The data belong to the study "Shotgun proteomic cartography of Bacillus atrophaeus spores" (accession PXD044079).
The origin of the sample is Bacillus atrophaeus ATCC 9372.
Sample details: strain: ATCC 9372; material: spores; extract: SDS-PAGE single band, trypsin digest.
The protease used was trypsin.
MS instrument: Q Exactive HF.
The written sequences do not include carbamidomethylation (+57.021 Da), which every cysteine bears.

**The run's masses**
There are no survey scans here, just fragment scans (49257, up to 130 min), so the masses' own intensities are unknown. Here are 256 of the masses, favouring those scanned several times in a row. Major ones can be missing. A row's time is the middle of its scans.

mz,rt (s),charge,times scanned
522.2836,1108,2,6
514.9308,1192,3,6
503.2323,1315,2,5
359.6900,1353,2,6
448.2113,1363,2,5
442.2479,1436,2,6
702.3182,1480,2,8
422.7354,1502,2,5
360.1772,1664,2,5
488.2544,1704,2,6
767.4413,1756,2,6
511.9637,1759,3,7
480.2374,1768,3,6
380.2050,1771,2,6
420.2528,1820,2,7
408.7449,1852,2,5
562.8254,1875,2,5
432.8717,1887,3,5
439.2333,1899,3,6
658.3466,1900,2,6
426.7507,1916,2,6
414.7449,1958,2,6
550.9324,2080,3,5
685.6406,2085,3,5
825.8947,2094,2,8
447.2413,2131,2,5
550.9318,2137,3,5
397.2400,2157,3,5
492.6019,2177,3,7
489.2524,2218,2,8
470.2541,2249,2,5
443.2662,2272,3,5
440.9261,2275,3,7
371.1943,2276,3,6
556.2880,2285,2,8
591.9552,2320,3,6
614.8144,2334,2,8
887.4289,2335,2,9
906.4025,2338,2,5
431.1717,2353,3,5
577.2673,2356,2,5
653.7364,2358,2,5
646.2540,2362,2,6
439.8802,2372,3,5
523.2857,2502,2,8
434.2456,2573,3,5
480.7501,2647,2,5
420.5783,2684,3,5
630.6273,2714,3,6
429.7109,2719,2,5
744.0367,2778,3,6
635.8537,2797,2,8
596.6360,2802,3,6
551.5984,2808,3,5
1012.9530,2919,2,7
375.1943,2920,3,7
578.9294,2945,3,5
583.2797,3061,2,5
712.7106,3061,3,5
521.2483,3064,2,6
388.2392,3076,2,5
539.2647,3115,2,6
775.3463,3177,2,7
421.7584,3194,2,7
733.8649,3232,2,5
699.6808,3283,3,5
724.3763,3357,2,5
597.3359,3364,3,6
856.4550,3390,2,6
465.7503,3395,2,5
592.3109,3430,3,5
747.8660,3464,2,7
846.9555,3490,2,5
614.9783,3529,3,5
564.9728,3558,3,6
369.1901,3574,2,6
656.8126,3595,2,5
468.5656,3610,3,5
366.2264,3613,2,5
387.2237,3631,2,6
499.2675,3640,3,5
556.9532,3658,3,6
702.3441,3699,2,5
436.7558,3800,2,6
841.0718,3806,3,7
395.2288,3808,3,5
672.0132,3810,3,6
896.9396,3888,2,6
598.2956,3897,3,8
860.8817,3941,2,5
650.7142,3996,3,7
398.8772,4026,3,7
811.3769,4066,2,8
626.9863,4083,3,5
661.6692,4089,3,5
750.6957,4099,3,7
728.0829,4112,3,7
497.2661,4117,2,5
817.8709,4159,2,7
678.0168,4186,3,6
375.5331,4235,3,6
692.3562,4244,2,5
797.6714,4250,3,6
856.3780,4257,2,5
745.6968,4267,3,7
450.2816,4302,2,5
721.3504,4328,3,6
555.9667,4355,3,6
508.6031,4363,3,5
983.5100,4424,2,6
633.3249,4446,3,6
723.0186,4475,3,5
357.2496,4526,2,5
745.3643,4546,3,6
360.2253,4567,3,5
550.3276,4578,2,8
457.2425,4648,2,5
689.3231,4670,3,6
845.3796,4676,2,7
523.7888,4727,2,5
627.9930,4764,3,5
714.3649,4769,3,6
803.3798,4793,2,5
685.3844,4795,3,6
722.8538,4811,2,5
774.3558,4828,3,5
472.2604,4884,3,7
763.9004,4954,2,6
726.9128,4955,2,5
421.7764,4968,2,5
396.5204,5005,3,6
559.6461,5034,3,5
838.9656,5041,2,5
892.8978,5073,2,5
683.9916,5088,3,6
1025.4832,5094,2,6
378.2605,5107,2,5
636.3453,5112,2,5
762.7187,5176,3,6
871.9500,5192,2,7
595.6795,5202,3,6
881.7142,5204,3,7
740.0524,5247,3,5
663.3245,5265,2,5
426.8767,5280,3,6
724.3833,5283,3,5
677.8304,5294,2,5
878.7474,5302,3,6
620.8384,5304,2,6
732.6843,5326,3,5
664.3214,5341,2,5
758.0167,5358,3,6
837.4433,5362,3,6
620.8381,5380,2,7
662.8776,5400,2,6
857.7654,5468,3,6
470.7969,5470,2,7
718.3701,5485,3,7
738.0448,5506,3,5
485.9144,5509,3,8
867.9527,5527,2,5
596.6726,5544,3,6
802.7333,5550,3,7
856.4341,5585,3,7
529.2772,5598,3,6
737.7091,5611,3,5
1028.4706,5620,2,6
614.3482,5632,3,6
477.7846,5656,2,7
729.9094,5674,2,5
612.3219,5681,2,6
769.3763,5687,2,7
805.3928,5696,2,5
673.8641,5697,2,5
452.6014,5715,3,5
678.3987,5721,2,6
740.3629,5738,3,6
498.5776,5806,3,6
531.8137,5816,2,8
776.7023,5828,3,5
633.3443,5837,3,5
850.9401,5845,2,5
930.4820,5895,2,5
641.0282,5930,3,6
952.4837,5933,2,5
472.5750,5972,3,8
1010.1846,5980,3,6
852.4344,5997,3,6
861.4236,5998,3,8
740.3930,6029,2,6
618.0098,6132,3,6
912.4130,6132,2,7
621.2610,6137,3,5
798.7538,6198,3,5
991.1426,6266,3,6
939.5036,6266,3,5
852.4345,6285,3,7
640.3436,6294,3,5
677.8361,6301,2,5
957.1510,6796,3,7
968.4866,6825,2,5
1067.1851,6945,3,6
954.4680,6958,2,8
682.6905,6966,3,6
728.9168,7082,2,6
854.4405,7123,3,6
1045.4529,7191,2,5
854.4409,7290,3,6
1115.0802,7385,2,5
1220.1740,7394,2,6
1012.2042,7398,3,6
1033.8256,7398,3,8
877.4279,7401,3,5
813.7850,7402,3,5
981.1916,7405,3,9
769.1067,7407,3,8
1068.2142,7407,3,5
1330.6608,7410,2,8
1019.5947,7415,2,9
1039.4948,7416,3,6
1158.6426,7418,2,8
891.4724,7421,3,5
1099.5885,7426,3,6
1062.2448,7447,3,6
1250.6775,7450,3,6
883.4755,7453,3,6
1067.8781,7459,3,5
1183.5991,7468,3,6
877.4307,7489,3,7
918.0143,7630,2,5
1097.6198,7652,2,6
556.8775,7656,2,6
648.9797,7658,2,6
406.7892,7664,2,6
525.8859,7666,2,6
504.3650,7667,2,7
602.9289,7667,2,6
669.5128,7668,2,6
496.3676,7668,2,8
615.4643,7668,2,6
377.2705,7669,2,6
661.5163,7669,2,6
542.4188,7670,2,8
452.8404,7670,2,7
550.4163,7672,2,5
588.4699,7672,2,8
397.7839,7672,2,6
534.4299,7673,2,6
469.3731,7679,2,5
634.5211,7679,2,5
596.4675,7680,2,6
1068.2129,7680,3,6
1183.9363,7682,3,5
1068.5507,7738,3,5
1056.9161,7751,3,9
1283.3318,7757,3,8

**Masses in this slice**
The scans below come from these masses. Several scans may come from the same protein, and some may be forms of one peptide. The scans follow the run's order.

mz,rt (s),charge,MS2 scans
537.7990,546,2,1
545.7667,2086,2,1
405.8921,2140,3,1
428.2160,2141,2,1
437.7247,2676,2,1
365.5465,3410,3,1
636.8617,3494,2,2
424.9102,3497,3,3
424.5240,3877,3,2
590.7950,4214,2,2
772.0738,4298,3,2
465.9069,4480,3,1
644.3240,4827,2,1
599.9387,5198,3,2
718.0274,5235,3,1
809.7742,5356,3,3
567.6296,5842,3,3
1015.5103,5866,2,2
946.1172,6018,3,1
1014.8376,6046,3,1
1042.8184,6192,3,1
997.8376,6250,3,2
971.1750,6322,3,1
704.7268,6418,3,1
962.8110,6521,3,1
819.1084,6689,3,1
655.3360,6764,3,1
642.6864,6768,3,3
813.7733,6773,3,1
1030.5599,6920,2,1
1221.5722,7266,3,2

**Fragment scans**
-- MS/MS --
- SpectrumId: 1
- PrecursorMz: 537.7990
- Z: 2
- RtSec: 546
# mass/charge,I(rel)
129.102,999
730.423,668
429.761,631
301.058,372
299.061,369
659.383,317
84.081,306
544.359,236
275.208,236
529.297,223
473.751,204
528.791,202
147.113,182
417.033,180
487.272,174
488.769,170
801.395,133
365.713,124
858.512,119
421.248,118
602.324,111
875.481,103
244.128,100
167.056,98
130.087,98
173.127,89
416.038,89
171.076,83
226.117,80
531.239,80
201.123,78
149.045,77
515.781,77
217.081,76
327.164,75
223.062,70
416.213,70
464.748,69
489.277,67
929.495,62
Suggested sequence: TDKADQLRK - 99%
Fragment assignments: 84.081 K-NH3 immonium, 129.102 y_1-H2O, 130.087 y_1-NH3, 147.113 y_1, 217.081 b_2, 244.128 int. DK, 327.164 b_3-H2O, 365.713 y_6 2+, 416.213 b_4, 421.248 y_7-NH3 2+, 429.761 y_7 2+, 464.748 b_8 2+, 487.272 y_8 2+, 528.791 precursor-H2O 2+, 529.297 precursor-H2O 2+ iso1, 531.239 b_5, 544.359 y_4, 659.383 y_5, 730.423 y_6, 858.512 y_7

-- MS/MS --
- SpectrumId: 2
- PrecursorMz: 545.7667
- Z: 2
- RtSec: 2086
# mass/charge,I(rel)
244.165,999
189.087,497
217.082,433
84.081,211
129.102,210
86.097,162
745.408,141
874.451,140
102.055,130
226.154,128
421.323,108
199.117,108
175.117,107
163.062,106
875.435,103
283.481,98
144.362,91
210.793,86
Suggested sequence: SEETVSVDPK - 90%
Fragment assignments: 84.081 K-NH3 immonium, 102.055 E immonium, 129.102 y_1-H2O, 189.087 a_2, 217.082 b_2, 226.154 y_2-H2O, 244.165 y_2, 745.408 y_7, 874.451 y_8

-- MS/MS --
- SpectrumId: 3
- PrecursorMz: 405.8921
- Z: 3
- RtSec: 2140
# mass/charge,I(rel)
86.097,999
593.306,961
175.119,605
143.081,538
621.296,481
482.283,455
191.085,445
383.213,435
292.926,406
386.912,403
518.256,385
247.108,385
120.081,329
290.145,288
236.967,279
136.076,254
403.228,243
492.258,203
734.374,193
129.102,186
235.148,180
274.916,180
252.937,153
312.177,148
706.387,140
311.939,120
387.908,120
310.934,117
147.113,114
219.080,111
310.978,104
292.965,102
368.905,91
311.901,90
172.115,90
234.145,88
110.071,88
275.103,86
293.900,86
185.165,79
Suggested sequence: DRTTFIVAHR - 99%
Fragment assignments: 86.097 L/I immonium, 110.071 H immonium, 120.081 F immonium, 175.119 y_1, 312.177 y_2, 383.213 y_3, 482.283 y_4, 593.306 a_5, 621.296 b_5, 706.387 a_6, 734.374 b_6

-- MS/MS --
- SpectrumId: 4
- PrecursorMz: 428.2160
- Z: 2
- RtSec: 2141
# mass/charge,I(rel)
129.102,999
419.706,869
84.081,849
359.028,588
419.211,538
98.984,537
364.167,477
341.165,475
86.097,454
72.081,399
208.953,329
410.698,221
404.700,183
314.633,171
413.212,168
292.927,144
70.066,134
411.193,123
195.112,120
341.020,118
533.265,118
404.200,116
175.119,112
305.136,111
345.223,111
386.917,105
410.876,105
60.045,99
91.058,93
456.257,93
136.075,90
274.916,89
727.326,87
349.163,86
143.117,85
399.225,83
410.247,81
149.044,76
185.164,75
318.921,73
Suggested sequence: KNM[+15.9949]HPGR - 75%
Fragment assignments: 70.066 P immonium, 84.081 K-NH3 immonium, 175.119 y_1, 341.165 b_6 2+, 364.167 y_6 2+, 419.211 precursor-H2O 2+, 419.706 precursor-NH3 2+, 727.326 y_6

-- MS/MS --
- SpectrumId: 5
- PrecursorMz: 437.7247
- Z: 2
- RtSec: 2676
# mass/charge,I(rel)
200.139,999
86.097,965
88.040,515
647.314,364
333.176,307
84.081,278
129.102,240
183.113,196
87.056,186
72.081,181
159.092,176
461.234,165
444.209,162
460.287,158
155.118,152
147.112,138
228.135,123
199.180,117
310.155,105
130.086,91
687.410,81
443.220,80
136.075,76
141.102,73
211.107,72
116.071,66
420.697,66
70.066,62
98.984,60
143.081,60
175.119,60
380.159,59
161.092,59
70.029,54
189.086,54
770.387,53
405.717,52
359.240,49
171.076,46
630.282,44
Suggested sequence: NLWQGEK - 99%
Fragment assignments: 84.081 K-NH3 immonium, 86.097 L/I immonium, 87.056 a_1, 129.102 y_1-H2O, 130.086 y_1-NH3, 147.112 y_1, 159.092 W immonium, 200.139 a_2, 211.107 b_2-NH3, 228.135 b_2, 333.176 y_3, 443.220 y_4-H2O, 444.209 y_4-NH3, 461.234 y_4, 630.282 y_5-NH3, 647.314 y_5

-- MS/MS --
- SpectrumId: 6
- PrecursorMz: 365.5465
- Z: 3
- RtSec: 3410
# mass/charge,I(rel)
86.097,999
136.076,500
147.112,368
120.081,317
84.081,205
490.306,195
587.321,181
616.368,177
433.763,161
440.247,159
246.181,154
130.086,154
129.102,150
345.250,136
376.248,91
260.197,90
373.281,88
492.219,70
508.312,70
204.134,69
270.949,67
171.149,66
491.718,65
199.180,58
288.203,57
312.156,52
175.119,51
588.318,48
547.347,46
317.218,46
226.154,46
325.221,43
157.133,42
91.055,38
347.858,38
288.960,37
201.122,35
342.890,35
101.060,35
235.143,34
Suggested sequence: KPVDFYVVK - 99%
Fragment assignments: 84.081 K-NH3 immonium, 120.081 F immonium, 129.102 y_1-H2O, 130.086 y_1-NH3, 136.076 Y immonium, 147.112 y_1, 226.154 b_2, 246.181 y_2, 312.156 int. PVD, 325.221 b_3, 345.250 y_3, 440.247 b_4, 508.312 y_4, 587.321 b_5

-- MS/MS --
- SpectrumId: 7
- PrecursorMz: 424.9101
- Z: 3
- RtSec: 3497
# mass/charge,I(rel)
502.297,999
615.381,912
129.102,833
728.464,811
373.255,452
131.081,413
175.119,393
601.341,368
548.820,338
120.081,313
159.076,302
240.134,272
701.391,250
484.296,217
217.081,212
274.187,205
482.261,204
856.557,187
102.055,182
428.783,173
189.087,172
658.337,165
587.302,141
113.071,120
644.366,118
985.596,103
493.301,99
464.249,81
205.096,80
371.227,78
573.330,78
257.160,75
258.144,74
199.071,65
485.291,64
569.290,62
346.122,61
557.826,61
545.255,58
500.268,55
Suggested sequence: ASEEKLIEVVR - 99%
Fragment assignments: 102.055 E immonium, 131.081 a_2, 159.076 b_2, 175.119 y_1, 189.087 int. SE-CO, 199.071 int. SE-H2O, 217.081 int. SE, 240.134 int. EK-H2O, 257.160 y_2-NH3, 258.144 int. EK, 274.187 y_2, 346.122 int. SEE, 371.227 int. EKL, 373.255 y_3, 428.783 y_7 2+, 493.301 y_8 2+, 500.268 b_9 2+, 502.297 y_4, 545.255 b_5, 548.820 y_9-H2O 2+, 557.826 y_9 2+, 601.341 y_10 2+, 615.381 y_5, 658.337 b_6, 728.464 y_6, 856.557 y_7, 985.596 y_8

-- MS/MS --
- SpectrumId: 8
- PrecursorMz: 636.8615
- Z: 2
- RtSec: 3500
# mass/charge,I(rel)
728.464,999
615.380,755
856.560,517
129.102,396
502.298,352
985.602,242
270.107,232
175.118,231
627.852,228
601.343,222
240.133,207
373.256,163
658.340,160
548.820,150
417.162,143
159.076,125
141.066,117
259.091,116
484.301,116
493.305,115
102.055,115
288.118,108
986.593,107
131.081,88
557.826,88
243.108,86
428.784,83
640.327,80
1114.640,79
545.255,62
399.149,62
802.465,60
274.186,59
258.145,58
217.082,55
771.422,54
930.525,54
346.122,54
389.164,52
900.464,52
The same neutral mass as scan 7, at another charge and at about the same time. Shared peaks include that scan's y_5, y_6, y_7, y_7 2+, y_8, y_8 2+, y_9 2+ and y_10 2+.
Suggested sequence: ASEEKLIEVVR - 99%
Fragment assignments: 102.055 E immonium, 131.081 a_2, 141.066 b_2-H2O, 159.076 b_2, 175.118 y_1, 217.082 int. SE, 240.133 int. EK-H2O, 258.145 int. EK, 259.091 int. EE, 270.107 b_3-H2O, 274.186 y_2, 288.118 b_3, 346.122 int. SEE, 373.256 y_3, 389.164 a_4, 399.149 b_4-H2O, 417.162 b_4, 428.784 y_7 2+, 484.301 y_8-H2O 2+, 493.305 y_8 2+, 502.298 y_4, 545.255 b_5, 548.820 y_9-H2O 2+, 557.826 y_9 2+, 601.343 y_10 2+, 615.380 y_5, 627.852 precursor-H2O 2+, 640.327 b_6-H2O, 658.340 b_6, 728.464 y_6, 771.422 b_7, 856.560 y_7, 900.464 b_8, 985.602 y_8, 1114.640 y_9

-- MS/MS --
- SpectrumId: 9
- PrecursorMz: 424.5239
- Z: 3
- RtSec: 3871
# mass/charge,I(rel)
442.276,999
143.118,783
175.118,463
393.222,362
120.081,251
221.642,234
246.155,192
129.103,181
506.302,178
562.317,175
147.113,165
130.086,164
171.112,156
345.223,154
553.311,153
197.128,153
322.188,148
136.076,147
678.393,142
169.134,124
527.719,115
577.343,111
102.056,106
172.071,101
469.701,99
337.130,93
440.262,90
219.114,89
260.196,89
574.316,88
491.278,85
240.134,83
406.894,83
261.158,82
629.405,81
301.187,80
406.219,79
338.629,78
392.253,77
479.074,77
Suggested sequence: TIEEM[+15.9949]SQFDR - 60%
Fragment assignments: 102.056 E immonium, 120.081 F immonium, 175.118 y_1, 197.128 b_2-H2O, 219.114 y_3 2+

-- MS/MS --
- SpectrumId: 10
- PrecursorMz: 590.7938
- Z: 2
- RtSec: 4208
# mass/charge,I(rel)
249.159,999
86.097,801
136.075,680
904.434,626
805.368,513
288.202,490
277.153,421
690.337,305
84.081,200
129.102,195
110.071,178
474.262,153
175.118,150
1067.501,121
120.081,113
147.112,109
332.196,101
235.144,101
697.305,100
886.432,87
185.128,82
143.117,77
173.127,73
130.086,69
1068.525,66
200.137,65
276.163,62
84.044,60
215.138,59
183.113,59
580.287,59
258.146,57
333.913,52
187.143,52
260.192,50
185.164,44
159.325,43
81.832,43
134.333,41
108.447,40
Suggested sequence: LYVDTDADLR - 99%
Fragment assignments: 86.097 L/I immonium, 136.075 Y immonium, 175.118 y_1, 249.159 a_2, 277.153 b_2, 288.202 y_2, 474.262 y_4, 690.337 y_6, 805.368 y_7, 886.432 y_8-H2O, 904.434 y_8, 1067.501 y_9

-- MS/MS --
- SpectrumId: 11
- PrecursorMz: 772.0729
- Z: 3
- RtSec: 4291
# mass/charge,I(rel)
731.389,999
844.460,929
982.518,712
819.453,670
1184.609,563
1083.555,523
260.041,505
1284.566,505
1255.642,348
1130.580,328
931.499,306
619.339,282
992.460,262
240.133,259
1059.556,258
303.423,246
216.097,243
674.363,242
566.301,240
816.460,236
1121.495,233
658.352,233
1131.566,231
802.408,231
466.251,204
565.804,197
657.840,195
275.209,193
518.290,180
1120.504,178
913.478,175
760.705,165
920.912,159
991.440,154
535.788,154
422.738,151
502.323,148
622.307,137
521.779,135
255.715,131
Suggested sequence: RFLEGAGLSQATTYSLTNEKK - 99%
Fragment assignments: 216.097 int. SQ, 275.209 y_2, 422.738 b_8 2+, 466.251 b_9 2+, 518.290 y_4, 521.779 b_10-NH3 2+, 565.804 b_11 2+, 566.301 b_11 2+ iso1, 619.339 y_5, 657.840 b_13-H2O 2+, 674.363 b_6, 731.389 b_7, 819.453 y_7, 844.460 b_8, 913.478 b_9-H2O, 931.499 b_9, 982.518 y_8, 1059.556 b_10, 1083.555 y_9, 1130.580 b_11, 1184.609 y_10, 1255.642 y_11

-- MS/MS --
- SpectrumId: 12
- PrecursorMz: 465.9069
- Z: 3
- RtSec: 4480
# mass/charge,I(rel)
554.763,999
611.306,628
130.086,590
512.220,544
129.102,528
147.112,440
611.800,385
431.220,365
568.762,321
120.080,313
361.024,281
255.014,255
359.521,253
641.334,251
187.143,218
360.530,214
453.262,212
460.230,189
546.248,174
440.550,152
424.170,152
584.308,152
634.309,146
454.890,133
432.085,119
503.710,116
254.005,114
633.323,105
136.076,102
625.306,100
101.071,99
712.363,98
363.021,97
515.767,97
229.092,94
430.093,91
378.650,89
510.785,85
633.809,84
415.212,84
Suggested sequence: NNFDLRPAGIIK with a calcium ion in place of two protons (+37.947 Da) (unlocalised) - 90%
Fragment assignments: 120.080 F immonium, 129.102 y_1-H2O, 130.086 y_1-NH3, 147.112 y_1, 187.143 y_3 2+, 229.092 b_2, 460.230 precursor-NH3 3+, 503.710 b_9-NH3 2+, 510.785 y_9 2+, 512.220 b_9 2+, 568.762 b_10 2+, 584.308 y_10 2+, 625.306 b_11 2+, 641.334 y_11 2+

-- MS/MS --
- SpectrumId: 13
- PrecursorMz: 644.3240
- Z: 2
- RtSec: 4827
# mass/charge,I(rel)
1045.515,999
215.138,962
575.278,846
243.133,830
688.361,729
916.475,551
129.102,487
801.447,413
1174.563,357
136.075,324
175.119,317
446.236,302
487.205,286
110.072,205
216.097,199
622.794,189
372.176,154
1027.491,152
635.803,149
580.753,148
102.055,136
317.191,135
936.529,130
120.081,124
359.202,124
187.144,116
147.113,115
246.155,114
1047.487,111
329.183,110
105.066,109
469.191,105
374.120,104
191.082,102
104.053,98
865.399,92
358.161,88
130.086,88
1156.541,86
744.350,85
Suggested sequence: IEEDLIEEAAR - 99%
Fragment assignments: 102.055 E immonium, 175.119 y_1, 215.138 a_2, 243.133 b_2, 246.155 y_2, 317.191 y_3, 358.161 int. EDL, 372.176 b_3, 374.120 int. EED, 446.236 y_4, 469.191 b_4-H2O, 487.205 b_4, 575.278 y_5, 688.361 y_6, 801.447 y_7, 916.475 y_8, 1045.515 y_9, 1156.541 y_10-H2O, 1174.563 y_10

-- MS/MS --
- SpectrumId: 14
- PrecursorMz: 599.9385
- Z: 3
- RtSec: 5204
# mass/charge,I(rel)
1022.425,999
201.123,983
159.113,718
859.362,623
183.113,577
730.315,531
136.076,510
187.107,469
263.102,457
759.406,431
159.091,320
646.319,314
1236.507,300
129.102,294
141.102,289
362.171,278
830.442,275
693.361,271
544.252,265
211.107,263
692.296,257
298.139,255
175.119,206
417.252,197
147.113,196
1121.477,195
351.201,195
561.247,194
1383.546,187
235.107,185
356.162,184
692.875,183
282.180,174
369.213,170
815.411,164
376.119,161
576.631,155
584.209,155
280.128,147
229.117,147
Suggested sequence: EVSVFDVYEGEHMEK - 99%
Fragment assignments: 129.102 y_1-H2O, 136.076 Y immonium, 147.113 y_1, 159.113 int. VS-CO, 187.107 int. VS, 201.123 a_2, 211.107 b_2-H2O, 229.117 b_2, 235.107 int. FD-CO, 263.102 int. FD, 298.139 b_3-H2O, 362.171 int. VFD, 544.252 y_4, 561.247 y_9 2+, 692.296 y_11 2+, 730.315 y_6, 859.362 y_7, 1022.425 y_8, 1121.477 y_9, 1236.507 y_10
Probably co-isolated: APGGMPIASWALNDGGKR [z=3] - 175.119 y_1, 417.252 y_4, 646.319 y_6, 759.406 y_7, 830.442 y_8

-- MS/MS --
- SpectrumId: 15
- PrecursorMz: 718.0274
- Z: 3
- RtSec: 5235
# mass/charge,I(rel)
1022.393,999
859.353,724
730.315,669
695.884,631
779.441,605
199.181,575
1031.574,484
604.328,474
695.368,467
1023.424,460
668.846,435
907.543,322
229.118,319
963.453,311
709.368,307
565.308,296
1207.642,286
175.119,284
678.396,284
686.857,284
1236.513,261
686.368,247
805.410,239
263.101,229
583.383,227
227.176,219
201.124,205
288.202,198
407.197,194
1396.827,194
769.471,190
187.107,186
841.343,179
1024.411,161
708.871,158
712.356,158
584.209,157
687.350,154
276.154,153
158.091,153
Compared with scan 14, the neutral mass is about 354.27 Da heavier. Recurring here: that scan's y_6, y_7 and y_10. Moved by the same mass: that scan's b_2 to 583.383 (b_5 here).
Suggested sequence: LLKEVSVFDVYEGEHMEK - 99%
Fragment assignments: 199.181 a_2, 227.176 b_2, 276.154 y_2, 407.197 y_3, 583.383 b_5, 712.356 precursor-NH3 3+, 730.315 y_6, 769.471 b_7, 841.343 y_7-H2O, 859.353 y_7, 963.453 y_16 2+, 1031.574 b_9, 1236.513 y_10

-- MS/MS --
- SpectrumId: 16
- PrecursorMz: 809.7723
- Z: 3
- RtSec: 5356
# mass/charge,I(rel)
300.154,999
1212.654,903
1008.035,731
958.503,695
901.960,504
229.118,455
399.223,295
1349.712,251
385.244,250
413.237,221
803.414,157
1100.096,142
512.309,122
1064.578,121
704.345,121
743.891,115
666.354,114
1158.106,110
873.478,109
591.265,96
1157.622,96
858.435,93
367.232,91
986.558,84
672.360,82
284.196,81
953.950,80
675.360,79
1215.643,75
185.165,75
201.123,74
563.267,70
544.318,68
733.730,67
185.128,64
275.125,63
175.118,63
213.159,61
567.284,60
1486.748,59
Suggested sequence: IDAIVISTQHHPEISLEQIQR - 99%
Fragment assignments: 175.118 y_1, 185.128 int. AI, 185.165 int. IV-CO, 201.123 a_2, 213.159 int. IV, 229.118 b_2, 275.125 int. HH, 284.196 int. AIV, 300.154 b_3, 385.244 a_4, 399.223 int. DAIV, 413.237 b_4, 512.309 b_5, 544.318 y_4, 666.354 y_11-H2O 2+, 675.360 y_11 2+, 733.730 y_19 3+, 743.891 y_12 2+, 858.435 y_14 2+, 873.478 y_7, 901.960 y_15 2+, 958.503 y_16 2+, 986.558 y_8, 1008.035 y_17 2+, 1064.578 y_18 2+, 1100.096 y_19 2+, 1212.654 y_10, 1215.643 b_11, 1349.712 y_11

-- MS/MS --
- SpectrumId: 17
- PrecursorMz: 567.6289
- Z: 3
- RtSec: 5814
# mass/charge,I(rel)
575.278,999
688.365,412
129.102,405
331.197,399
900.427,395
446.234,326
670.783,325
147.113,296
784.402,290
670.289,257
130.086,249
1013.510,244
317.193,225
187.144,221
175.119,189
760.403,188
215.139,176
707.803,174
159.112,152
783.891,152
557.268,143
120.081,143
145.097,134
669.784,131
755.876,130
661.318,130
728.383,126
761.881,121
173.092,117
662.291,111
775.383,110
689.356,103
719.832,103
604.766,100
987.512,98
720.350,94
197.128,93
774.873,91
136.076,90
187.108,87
Against scan 13, this peptide measures about 413.23 Da heavier. Recurring here: that scan's y_1, y_3, y_4, y_5 and y_6. Shifted by that mass: scan 13's b_4 to 900.427 (b_8 here).
Suggested sequence: GDIKIEEDLIEEAAR - 90%
Fragment assignments: 175.119 y_1, 317.193 y_3, 446.234 y_4, 557.268 y_5-H2O, 575.278 y_5, 688.365 y_6, 900.427 b_8, 1013.510 b_9

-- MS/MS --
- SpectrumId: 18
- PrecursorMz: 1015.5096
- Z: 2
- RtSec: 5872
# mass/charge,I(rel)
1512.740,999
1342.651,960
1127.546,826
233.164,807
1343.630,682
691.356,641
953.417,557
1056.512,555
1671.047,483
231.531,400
Suggested sequence: FLEGAGLSQATTYSLTNEK - 90%
Fragment assignments: 233.164 a_2, 691.356 y_6, 1056.512 y_9, 1127.546 y_10, 1512.740 y_14

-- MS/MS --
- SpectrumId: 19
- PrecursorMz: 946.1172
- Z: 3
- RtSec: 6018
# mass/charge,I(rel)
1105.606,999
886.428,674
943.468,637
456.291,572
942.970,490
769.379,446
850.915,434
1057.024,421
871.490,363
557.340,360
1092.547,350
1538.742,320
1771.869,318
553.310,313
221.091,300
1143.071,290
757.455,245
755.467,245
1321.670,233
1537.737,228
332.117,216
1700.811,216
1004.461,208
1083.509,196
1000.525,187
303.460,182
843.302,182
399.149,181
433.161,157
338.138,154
Suggested sequence: GYSDETADIIAYTDDTPHNTVTPIAR - 99%
Fragment assignments: 221.091 b_2, 456.291 y_4, 553.310 y_10 2+, 557.340 y_5, 757.455 y_7, 769.379 y_14 2+, 850.915 y_15 2+, 871.490 y_8, 886.428 y_16 2+, 942.970 y_17 2+, 943.468 y_17 2+ iso1, 1057.024 y_19 2+, 1092.547 y_20 2+, 1105.606 y_10, 1143.071 y_21 2+, 1321.670 y_12, 1537.737 y_14, 1538.742 y_14 iso1, 1700.811 y_15, 1771.869 y_16

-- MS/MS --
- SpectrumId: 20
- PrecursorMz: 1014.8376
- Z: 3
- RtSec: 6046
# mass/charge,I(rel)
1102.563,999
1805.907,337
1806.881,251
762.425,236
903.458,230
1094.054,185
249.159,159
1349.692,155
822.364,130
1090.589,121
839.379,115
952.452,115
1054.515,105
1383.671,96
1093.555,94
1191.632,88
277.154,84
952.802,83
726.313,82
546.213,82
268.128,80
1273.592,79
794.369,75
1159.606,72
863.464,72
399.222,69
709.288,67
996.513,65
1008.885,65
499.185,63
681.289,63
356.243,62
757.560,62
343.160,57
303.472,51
Suggested sequence: LYGYDNIPSTLPETEGTTGGLTPYQAKR - 90%
Fragment assignments: 249.159 a_2, 277.154 b_2, 343.160 int. DNI, 399.222 int. IPST, 709.288 b_6-NH3, 726.313 b_6, 762.425 y_6, 822.364 b_7-NH3, 839.379 b_7, 863.464 y_7, 903.458 y_17 2+, 1090.589 y_10, 1093.555 y_21-H2O 2+, 1094.054 y_21-NH3 2+, 1102.563 y_21 2+, 1191.632 y_11, 1349.692 y_13, 1383.671 y_26 2+, 1805.907 y_17

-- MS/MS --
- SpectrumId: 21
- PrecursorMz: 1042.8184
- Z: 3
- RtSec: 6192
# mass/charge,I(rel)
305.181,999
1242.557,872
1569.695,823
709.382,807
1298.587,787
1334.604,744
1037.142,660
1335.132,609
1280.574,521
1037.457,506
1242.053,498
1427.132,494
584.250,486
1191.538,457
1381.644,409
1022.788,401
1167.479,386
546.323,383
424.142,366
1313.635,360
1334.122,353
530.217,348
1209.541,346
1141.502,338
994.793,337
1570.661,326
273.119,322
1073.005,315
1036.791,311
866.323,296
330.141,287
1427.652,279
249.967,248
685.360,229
Suggested sequence: no confident match

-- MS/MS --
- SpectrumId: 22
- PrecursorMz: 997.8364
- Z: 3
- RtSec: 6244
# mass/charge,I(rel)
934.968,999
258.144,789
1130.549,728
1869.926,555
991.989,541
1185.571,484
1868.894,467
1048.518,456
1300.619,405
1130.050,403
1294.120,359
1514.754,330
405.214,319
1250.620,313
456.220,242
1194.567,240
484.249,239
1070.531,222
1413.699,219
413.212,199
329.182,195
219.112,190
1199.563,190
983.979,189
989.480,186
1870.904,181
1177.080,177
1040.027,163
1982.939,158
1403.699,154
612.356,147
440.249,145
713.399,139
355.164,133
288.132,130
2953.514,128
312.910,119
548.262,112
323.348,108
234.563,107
Suggested sequence: SVAFSLQYLNPEQTLTEEEVTKAHEK - 99%
Fragment assignments: 219.112 int. AF, 258.144 b_3, 405.214 b_4, 413.212 y_3, 484.249 y_4, 612.356 y_5, 713.399 y_6, 934.968 y_16 2+, 991.989 y_17 2+, 1040.027 y_18-NH3 2+, 1048.518 y_18 2+, 1070.531 y_9, 1130.050 y_19 2+, 1130.549 y_19 2+ iso1, 1185.571 y_20-NH3 2+, 1199.563 y_10, 1250.620 y_21 2+, 1294.120 y_22 2+, 1300.619 y_11, 1413.699 y_12, 1514.754 y_13, 1868.894 y_16, 1982.939 y_17

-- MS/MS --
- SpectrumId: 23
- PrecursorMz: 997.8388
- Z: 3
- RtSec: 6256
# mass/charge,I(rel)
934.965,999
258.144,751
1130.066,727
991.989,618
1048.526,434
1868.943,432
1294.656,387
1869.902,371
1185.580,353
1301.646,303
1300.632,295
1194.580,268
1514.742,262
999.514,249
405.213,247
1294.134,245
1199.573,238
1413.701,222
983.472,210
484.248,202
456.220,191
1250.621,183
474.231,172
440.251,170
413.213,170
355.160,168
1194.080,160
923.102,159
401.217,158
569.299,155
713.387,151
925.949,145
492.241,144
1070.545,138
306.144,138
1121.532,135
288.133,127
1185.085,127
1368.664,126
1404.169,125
Same precursor as scan 22 and at about the same time. Recurring here: scan 22's y_12, y_13, y_16 2+, y_17 2+, y_18 2+, y_19 2+, y_21 2+ and y_22 2+.
Suggested sequence: SVAFSLQYLNPEQTLTEEEVTKAHEK - 99%
Fragment assignments: 258.144 b_3, 288.133 int. AFS-H2O, 306.144 int. AFS, 355.160 int. PEQ, 405.213 b_4, 413.213 y_3, 474.231 b_5-H2O, 484.248 y_4, 492.241 b_5, 713.387 y_6, 925.949 y_16-H2O 2+, 934.965 y_16 2+, 983.472 y_17-NH3 2+, 991.989 y_17 2+, 1048.526 y_18 2+, 1070.545 y_9, 1121.532 y_19-NH3 2+, 1130.066 y_19 2+, 1185.085 y_20-H2O 2+, 1185.580 y_20-NH3 2+, 1194.080 y_20 2+, 1194.580 y_20 2+ iso1, 1199.573 y_10, 1250.621 y_21 2+, 1294.134 y_22 2+, 1300.632 y_11, 1301.646 y_11 iso1, 1413.701 y_12, 1514.742 y_13, 1868.943 y_16

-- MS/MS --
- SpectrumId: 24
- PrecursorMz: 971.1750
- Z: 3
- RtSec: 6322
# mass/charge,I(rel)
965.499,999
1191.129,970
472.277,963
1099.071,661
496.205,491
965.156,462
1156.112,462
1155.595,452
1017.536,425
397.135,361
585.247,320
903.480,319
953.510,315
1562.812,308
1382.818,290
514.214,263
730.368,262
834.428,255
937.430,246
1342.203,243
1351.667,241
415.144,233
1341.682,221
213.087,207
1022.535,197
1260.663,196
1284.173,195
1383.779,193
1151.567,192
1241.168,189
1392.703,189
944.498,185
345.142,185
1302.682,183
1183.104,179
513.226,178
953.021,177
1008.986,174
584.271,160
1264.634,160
Suggested sequence: QTDSVALYEVGSVFLTKEENTKPVEK - 90%
Fragment assignments: 213.087 b_2-NH3, 345.142 b_3, 415.144 b_4-NH3, 472.277 y_4, 513.226 b_5-H2O, 514.214 b_5-NH3, 584.271 b_6-H2O, 585.247 b_6-NH3, 903.480 y_16 2+, 944.498 y_8, 953.021 y_17 2+, 965.156 precursor-H2O 3+, 965.499 precursor-NH3 3+, 1017.536 y_18 2+, 1099.071 y_19 2+, 1155.595 y_20 2+, 1191.129 y_21 2+, 1284.173 y_23 2+, 1302.682 y_11, 1341.682 y_24 2+, 1562.812 y_13

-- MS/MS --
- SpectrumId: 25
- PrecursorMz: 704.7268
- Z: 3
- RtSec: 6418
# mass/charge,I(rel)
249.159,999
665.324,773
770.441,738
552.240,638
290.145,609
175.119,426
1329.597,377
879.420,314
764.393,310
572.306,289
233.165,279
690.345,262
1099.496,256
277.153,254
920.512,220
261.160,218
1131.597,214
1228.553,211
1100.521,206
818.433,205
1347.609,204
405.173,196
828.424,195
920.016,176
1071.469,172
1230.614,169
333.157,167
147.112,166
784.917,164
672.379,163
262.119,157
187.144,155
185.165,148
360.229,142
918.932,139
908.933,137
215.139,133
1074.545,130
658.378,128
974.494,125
Suggested sequence: SGKDAIPVLVEALKEEGSLR isolated at M+1 - 90%
Fragment assignments: 175.119 y_1, 572.306 b_6, 672.379 y_12 2+, 690.345 y_6, 770.441 y_14 2+, 818.433 y_7, 920.016 y_17 2+, 920.512 y_17 2+ iso1, 1131.597 y_10
Probably co-isolated: LYETFKTEGYDVLFDDR [z=3] - 277.153 b_2, 290.145 y_2, 405.173 y_3, 552.240 y_4, 665.324 y_5, 764.393 y_6, 879.420 y_7, 1228.553 y_10, 1329.597 y_11, 1347.609 b_11

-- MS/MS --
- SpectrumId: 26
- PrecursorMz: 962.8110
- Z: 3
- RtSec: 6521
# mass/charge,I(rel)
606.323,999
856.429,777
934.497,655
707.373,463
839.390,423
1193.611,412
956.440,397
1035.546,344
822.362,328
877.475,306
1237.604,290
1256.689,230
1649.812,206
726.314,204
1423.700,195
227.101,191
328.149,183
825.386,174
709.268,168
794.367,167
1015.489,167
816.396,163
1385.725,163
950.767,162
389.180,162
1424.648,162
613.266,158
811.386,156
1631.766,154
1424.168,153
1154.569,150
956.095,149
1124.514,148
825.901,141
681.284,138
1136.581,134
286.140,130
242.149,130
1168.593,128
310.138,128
Relative to scan 20, the neutral mass is about 156.08 Da lighter. The peaks in common include that scan's b_6 and b_7. Shifted by that mass: scan 20's y_7 to 707.373 (y_6 here), y_10 to 934.497 (y_9 here), y_11 to 1035.546 (y_10 here), y_13 to 1193.611 (y_12 here), y_17 to 1649.812 (y_16 here).
Suggested sequence: LYGYDNIPSTLPETEGTTGGLTPYQAK - 90%
Fragment assignments: 227.101 int. PE, 286.140 int. PST, 310.138 int. PET-H2O, 328.149 int. PET, 389.180 int. PYQ, 606.323 y_5, 707.373 y_6, 726.314 b_6, 816.396 y_16-H2O 2+, 822.362 b_7-NH3, 839.390 b_7, 877.475 y_8, 934.497 y_9, 1035.546 y_10, 1124.514 b_10, 1136.581 y_11, 1193.611 y_12, 1237.604 b_11, 1423.700 y_14, 1649.812 y_16

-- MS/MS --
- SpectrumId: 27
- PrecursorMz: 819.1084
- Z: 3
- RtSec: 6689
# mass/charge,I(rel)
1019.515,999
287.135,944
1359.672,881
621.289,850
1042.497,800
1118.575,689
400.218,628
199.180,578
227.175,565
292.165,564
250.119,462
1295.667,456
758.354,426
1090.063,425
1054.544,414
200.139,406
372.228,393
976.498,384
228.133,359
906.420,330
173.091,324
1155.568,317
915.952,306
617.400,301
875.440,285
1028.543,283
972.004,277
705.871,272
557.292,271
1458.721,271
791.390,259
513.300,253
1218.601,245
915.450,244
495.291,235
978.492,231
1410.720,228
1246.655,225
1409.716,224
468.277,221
Suggested sequence: TANILLNGSLVGFIGQVHPTM[+15.9949]EK - 99%
Fragment assignments: 173.091 b_2, 199.180 int. IL-CO, 200.139 int. NI-CO, 227.175 int. IL, 228.133 int. NI, 287.135 b_3, 400.218 b_4, 495.291 b_5-H2O, 513.300 b_5, 557.292 y_5-CH4SO, 621.289 y_5, 758.354 y_6, 915.450 y_17 2+, 915.952 y_17 2+ iso1, 972.004 y_18 2+, 978.492 y_9-CH4SO, 1028.543 y_19 2+, 1042.497 y_9, 1155.568 y_10, 1295.667 y_12-CH4SO, 1359.672 y_12, 1458.721 y_13

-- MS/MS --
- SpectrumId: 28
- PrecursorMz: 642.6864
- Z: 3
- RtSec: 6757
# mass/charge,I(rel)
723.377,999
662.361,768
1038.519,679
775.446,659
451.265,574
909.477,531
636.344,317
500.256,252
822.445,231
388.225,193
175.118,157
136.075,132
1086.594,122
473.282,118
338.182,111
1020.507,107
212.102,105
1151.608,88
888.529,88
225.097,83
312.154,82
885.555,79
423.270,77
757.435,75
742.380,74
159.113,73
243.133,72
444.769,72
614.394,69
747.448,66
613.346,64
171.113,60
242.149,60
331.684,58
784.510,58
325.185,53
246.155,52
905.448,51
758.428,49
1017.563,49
Suggested sequence: HSLIPNLLESVSYNLAR - 99%
Fragment assignments: 136.075 Y immonium, 175.118 y_1, 212.102 int. PN, 225.097 b_2, 243.133 int. LE, 246.155 y_2, 325.185 int. IPN, 331.684 b_6 2+, 338.182 b_3, 388.225 b_7 2+, 423.270 a_4, 444.769 b_8 2+, 451.265 b_4, 473.282 y_4, 636.344 y_5, 662.361 b_6, 723.377 y_6, 747.448 a_7, 757.435 b_7-H2O, 775.446 b_7, 822.445 y_7, 888.529 b_8, 909.477 y_8, 1017.563 b_9, 1020.507 y_9-H2O, 1038.519 y_9, 1086.594 b_10-H2O, 1151.608 y_10

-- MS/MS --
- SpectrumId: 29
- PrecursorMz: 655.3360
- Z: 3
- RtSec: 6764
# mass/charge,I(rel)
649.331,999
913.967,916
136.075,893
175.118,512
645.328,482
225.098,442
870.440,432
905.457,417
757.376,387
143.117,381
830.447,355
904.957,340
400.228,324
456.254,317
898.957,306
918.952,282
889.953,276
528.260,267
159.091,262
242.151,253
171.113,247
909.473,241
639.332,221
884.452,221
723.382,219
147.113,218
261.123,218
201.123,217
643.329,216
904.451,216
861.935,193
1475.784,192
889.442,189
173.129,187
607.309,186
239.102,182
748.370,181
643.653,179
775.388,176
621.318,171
Suggested sequence: no peptide assigned

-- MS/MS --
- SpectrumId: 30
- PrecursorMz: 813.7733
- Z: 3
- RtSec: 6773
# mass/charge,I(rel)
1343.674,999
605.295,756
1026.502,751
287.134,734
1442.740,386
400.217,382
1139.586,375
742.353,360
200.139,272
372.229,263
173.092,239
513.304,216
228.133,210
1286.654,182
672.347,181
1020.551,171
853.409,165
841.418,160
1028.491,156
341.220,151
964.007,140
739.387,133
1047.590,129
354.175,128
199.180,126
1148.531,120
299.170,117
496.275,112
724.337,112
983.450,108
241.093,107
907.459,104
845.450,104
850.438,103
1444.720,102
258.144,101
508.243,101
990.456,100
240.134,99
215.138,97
Relative to scan 27, this peptide measures about 16.01 Da lighter. Shared peaks include that scan's b_2, b_3, b_4 and b_5. Moved by the same mass: scan 27's y_5 to 605.295, y_6 to 742.353, y_9 to 1026.502, y_10 to 1139.586, y_12 to 1343.674.
Suggested sequence: TANILLNGSLVGFIGQVHPTMEK - 99%
Fragment assignments: 173.092 b_2, 200.139 int. NI-CO, 228.133 int. NI, 258.144 y_2-H2O, 287.134 b_3, 299.170 int. ANI, 341.220 int. NIL, 400.217 b_4, 496.275 b_5-NH3, 508.243 y_4, 513.304 b_5, 605.295 y_5, 672.347 y_12 2+, 724.337 y_6-H2O, 742.353 y_6, 841.418 y_7, 850.438 y_16 2+, 907.459 y_17 2+, 964.007 y_18 2+, 1020.551 y_19 2+, 1026.502 y_9, 1139.586 y_10, 1286.654 y_11, 1343.674 y_12, 1442.740 y_13

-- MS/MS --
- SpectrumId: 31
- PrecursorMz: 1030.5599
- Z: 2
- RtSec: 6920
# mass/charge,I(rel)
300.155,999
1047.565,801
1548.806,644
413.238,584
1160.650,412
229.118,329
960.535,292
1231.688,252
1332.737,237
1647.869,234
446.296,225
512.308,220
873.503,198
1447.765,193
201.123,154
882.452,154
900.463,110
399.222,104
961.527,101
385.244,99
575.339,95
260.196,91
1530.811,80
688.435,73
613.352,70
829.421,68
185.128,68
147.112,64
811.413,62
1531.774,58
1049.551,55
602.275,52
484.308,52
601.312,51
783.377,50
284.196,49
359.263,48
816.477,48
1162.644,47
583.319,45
Suggested sequence: DIALVTDTAISSGQLESVIK - 99%
Fragment assignments: 147.112 y_1, 185.128 int. IA, 201.123 a_2, 229.118 b_2, 260.196 y_2, 284.196 int. ALV, 300.155 b_3, 359.263 y_3, 385.244 a_4, 413.238 b_4, 446.296 y_4, 484.308 a_5, 512.308 b_5, 575.339 y_5, 613.352 b_6, 811.413 b_8-H2O, 816.477 y_7, 829.421 b_8, 873.503 y_8, 882.452 b_9-H2O, 900.463 b_9, 960.535 y_9, 1047.565 y_10, 1160.650 y_11, 1231.688 y_12, 1332.737 y_13, 1447.765 y_14, 1530.811 y_15-H2O, 1531.774 y_15-NH3, 1548.806 y_15, 1647.869 y_16

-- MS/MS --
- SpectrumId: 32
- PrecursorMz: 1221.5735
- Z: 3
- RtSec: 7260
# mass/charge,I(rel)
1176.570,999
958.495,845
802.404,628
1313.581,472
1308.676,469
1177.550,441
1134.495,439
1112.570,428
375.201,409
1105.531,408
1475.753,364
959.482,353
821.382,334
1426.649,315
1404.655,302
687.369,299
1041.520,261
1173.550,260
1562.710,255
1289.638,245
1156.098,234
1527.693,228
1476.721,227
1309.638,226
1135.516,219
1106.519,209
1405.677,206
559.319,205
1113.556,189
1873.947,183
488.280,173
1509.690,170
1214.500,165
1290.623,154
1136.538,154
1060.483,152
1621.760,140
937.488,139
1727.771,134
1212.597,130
Suggested sequence: AKYGFDAETCAVLTSIDEQSADIAM[+15.9949]GVDQALEAR isolated at M+1 - 90%
Fragment assignments: 375.201 y_3, 488.280 y_4, 559.319 y_5, 687.369 y_6, 802.404 y_7, 958.495 y_9, 1105.531 y_10, 1112.570 y_11-CH4SO, 1176.570 y_11, 1214.500 b_11, 1289.638 y_12, 1313.581 b_12, 1404.655 y_13, 1426.649 b_13, 1509.690 b_14-H2O, 1527.693 b_14, 1621.760 y_30 2+

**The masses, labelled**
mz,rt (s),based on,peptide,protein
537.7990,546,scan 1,TDKADQLRK,metK
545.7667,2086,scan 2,SEETVSVDPK,udk
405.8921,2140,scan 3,DRTTFIVAHR,ABC transporter ATP-binding protein (A0ABN3Z6U8)
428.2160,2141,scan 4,KNM[+15.9949]HPGR (uncertain),"pheT, if the peptide is right"
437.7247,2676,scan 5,NLWQGEK,pheT
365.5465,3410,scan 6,KPVDFYVVK,pheT
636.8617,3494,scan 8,ASEEKLIEVVR,metK
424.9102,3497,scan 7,ASEEKLIEVVR,metK
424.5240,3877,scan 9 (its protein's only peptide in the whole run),TIEEM[+15.9949]SQFDR (uncertain),"Uncharacterized protein (A0ABN3ZG42), if the peptide is right (rests on one peptide)"
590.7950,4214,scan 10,LYVDTDADLR,udk
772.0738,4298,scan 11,RFLEGAGLSQATTYSLTNEKK,pheT
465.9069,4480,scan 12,"NNFDLRPAGIIK, carrying a calcium ion in place of two protons (+37.947 Da) at an undetermined site",metK
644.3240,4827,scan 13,IEEDLIEEAAR,pheT
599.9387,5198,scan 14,EVSVFDVYEGEHMEK,pheT
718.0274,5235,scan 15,LLKEVSVFDVYEGEHMEK,pheT
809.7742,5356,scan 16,IDAIVISTQHHPEISLEQIQR,metK
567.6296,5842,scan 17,GDIKIEEDLIEEAAR,pheT
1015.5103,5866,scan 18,FLEGAGLSQATTYSLTNEK,pheT
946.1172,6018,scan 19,GYSDETADIIAYTDDTPHNTVTPIAR,galT
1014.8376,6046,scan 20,LYGYDNIPSTLPETEGTTGGLTPYQAKR,pheT
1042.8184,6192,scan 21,unassigned,-
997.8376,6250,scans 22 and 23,SVAFSLQYLNPEQTLTEEEVTKAHEK,pheT
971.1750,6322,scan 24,QTDSVALYEVGSVFLTKEENTKPVEK,pheT
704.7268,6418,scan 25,SGKDAIPVLVEALKEEGSLR isolated at M+1,-
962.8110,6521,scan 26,LYGYDNIPSTLPETEGTTGGLTPYQAK,pheT
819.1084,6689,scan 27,TANILLNGSLVGFIGQVHPTM[+15.9949]EK,pheT
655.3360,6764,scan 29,unassigned,-
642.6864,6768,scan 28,HSLIPNLLESVSYNLAR,pheT
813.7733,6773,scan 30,TANILLNGSLVGFIGQVHPTMEK,pheT
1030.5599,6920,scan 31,DIALVTDTAISSGQLESVIK,pheT
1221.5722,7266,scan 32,AKYGFDAETCAVLTSIDEQSADIAM[+15.9949]GVDQALEAR isolated at M+1,metK

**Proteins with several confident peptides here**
- Scans 1, 7, 8, 12, 16 and 32: 5 peptides of S-adenosylmethionine synthase (metK, A0ABM5M0D9). These scans cover residues 83-116, 195-215, 335-357 and 387-395 of its 400 residues.
- Scans 2 and 10: 2 peptides of Uridine kinase (udk, A0ABM5LZF8). These scans cover residues 96-105 and 129-138 of its 211 residues.
- Scans 5, 6, 11, 13, 14, 15, 17, 18, 20, 22, 23, 24, 26, 27, 28, 30 and 31: 15 peptides of Phenylalanine--tRNA ligase beta subunit (pheT, A0ABM5LZQ7). These scans cover residues 461-503, 508-528, 555-597, 611-626, 657-679, 718-737, 743-760 and 764-789 of its 804 residues. Scan 4 may belong here too.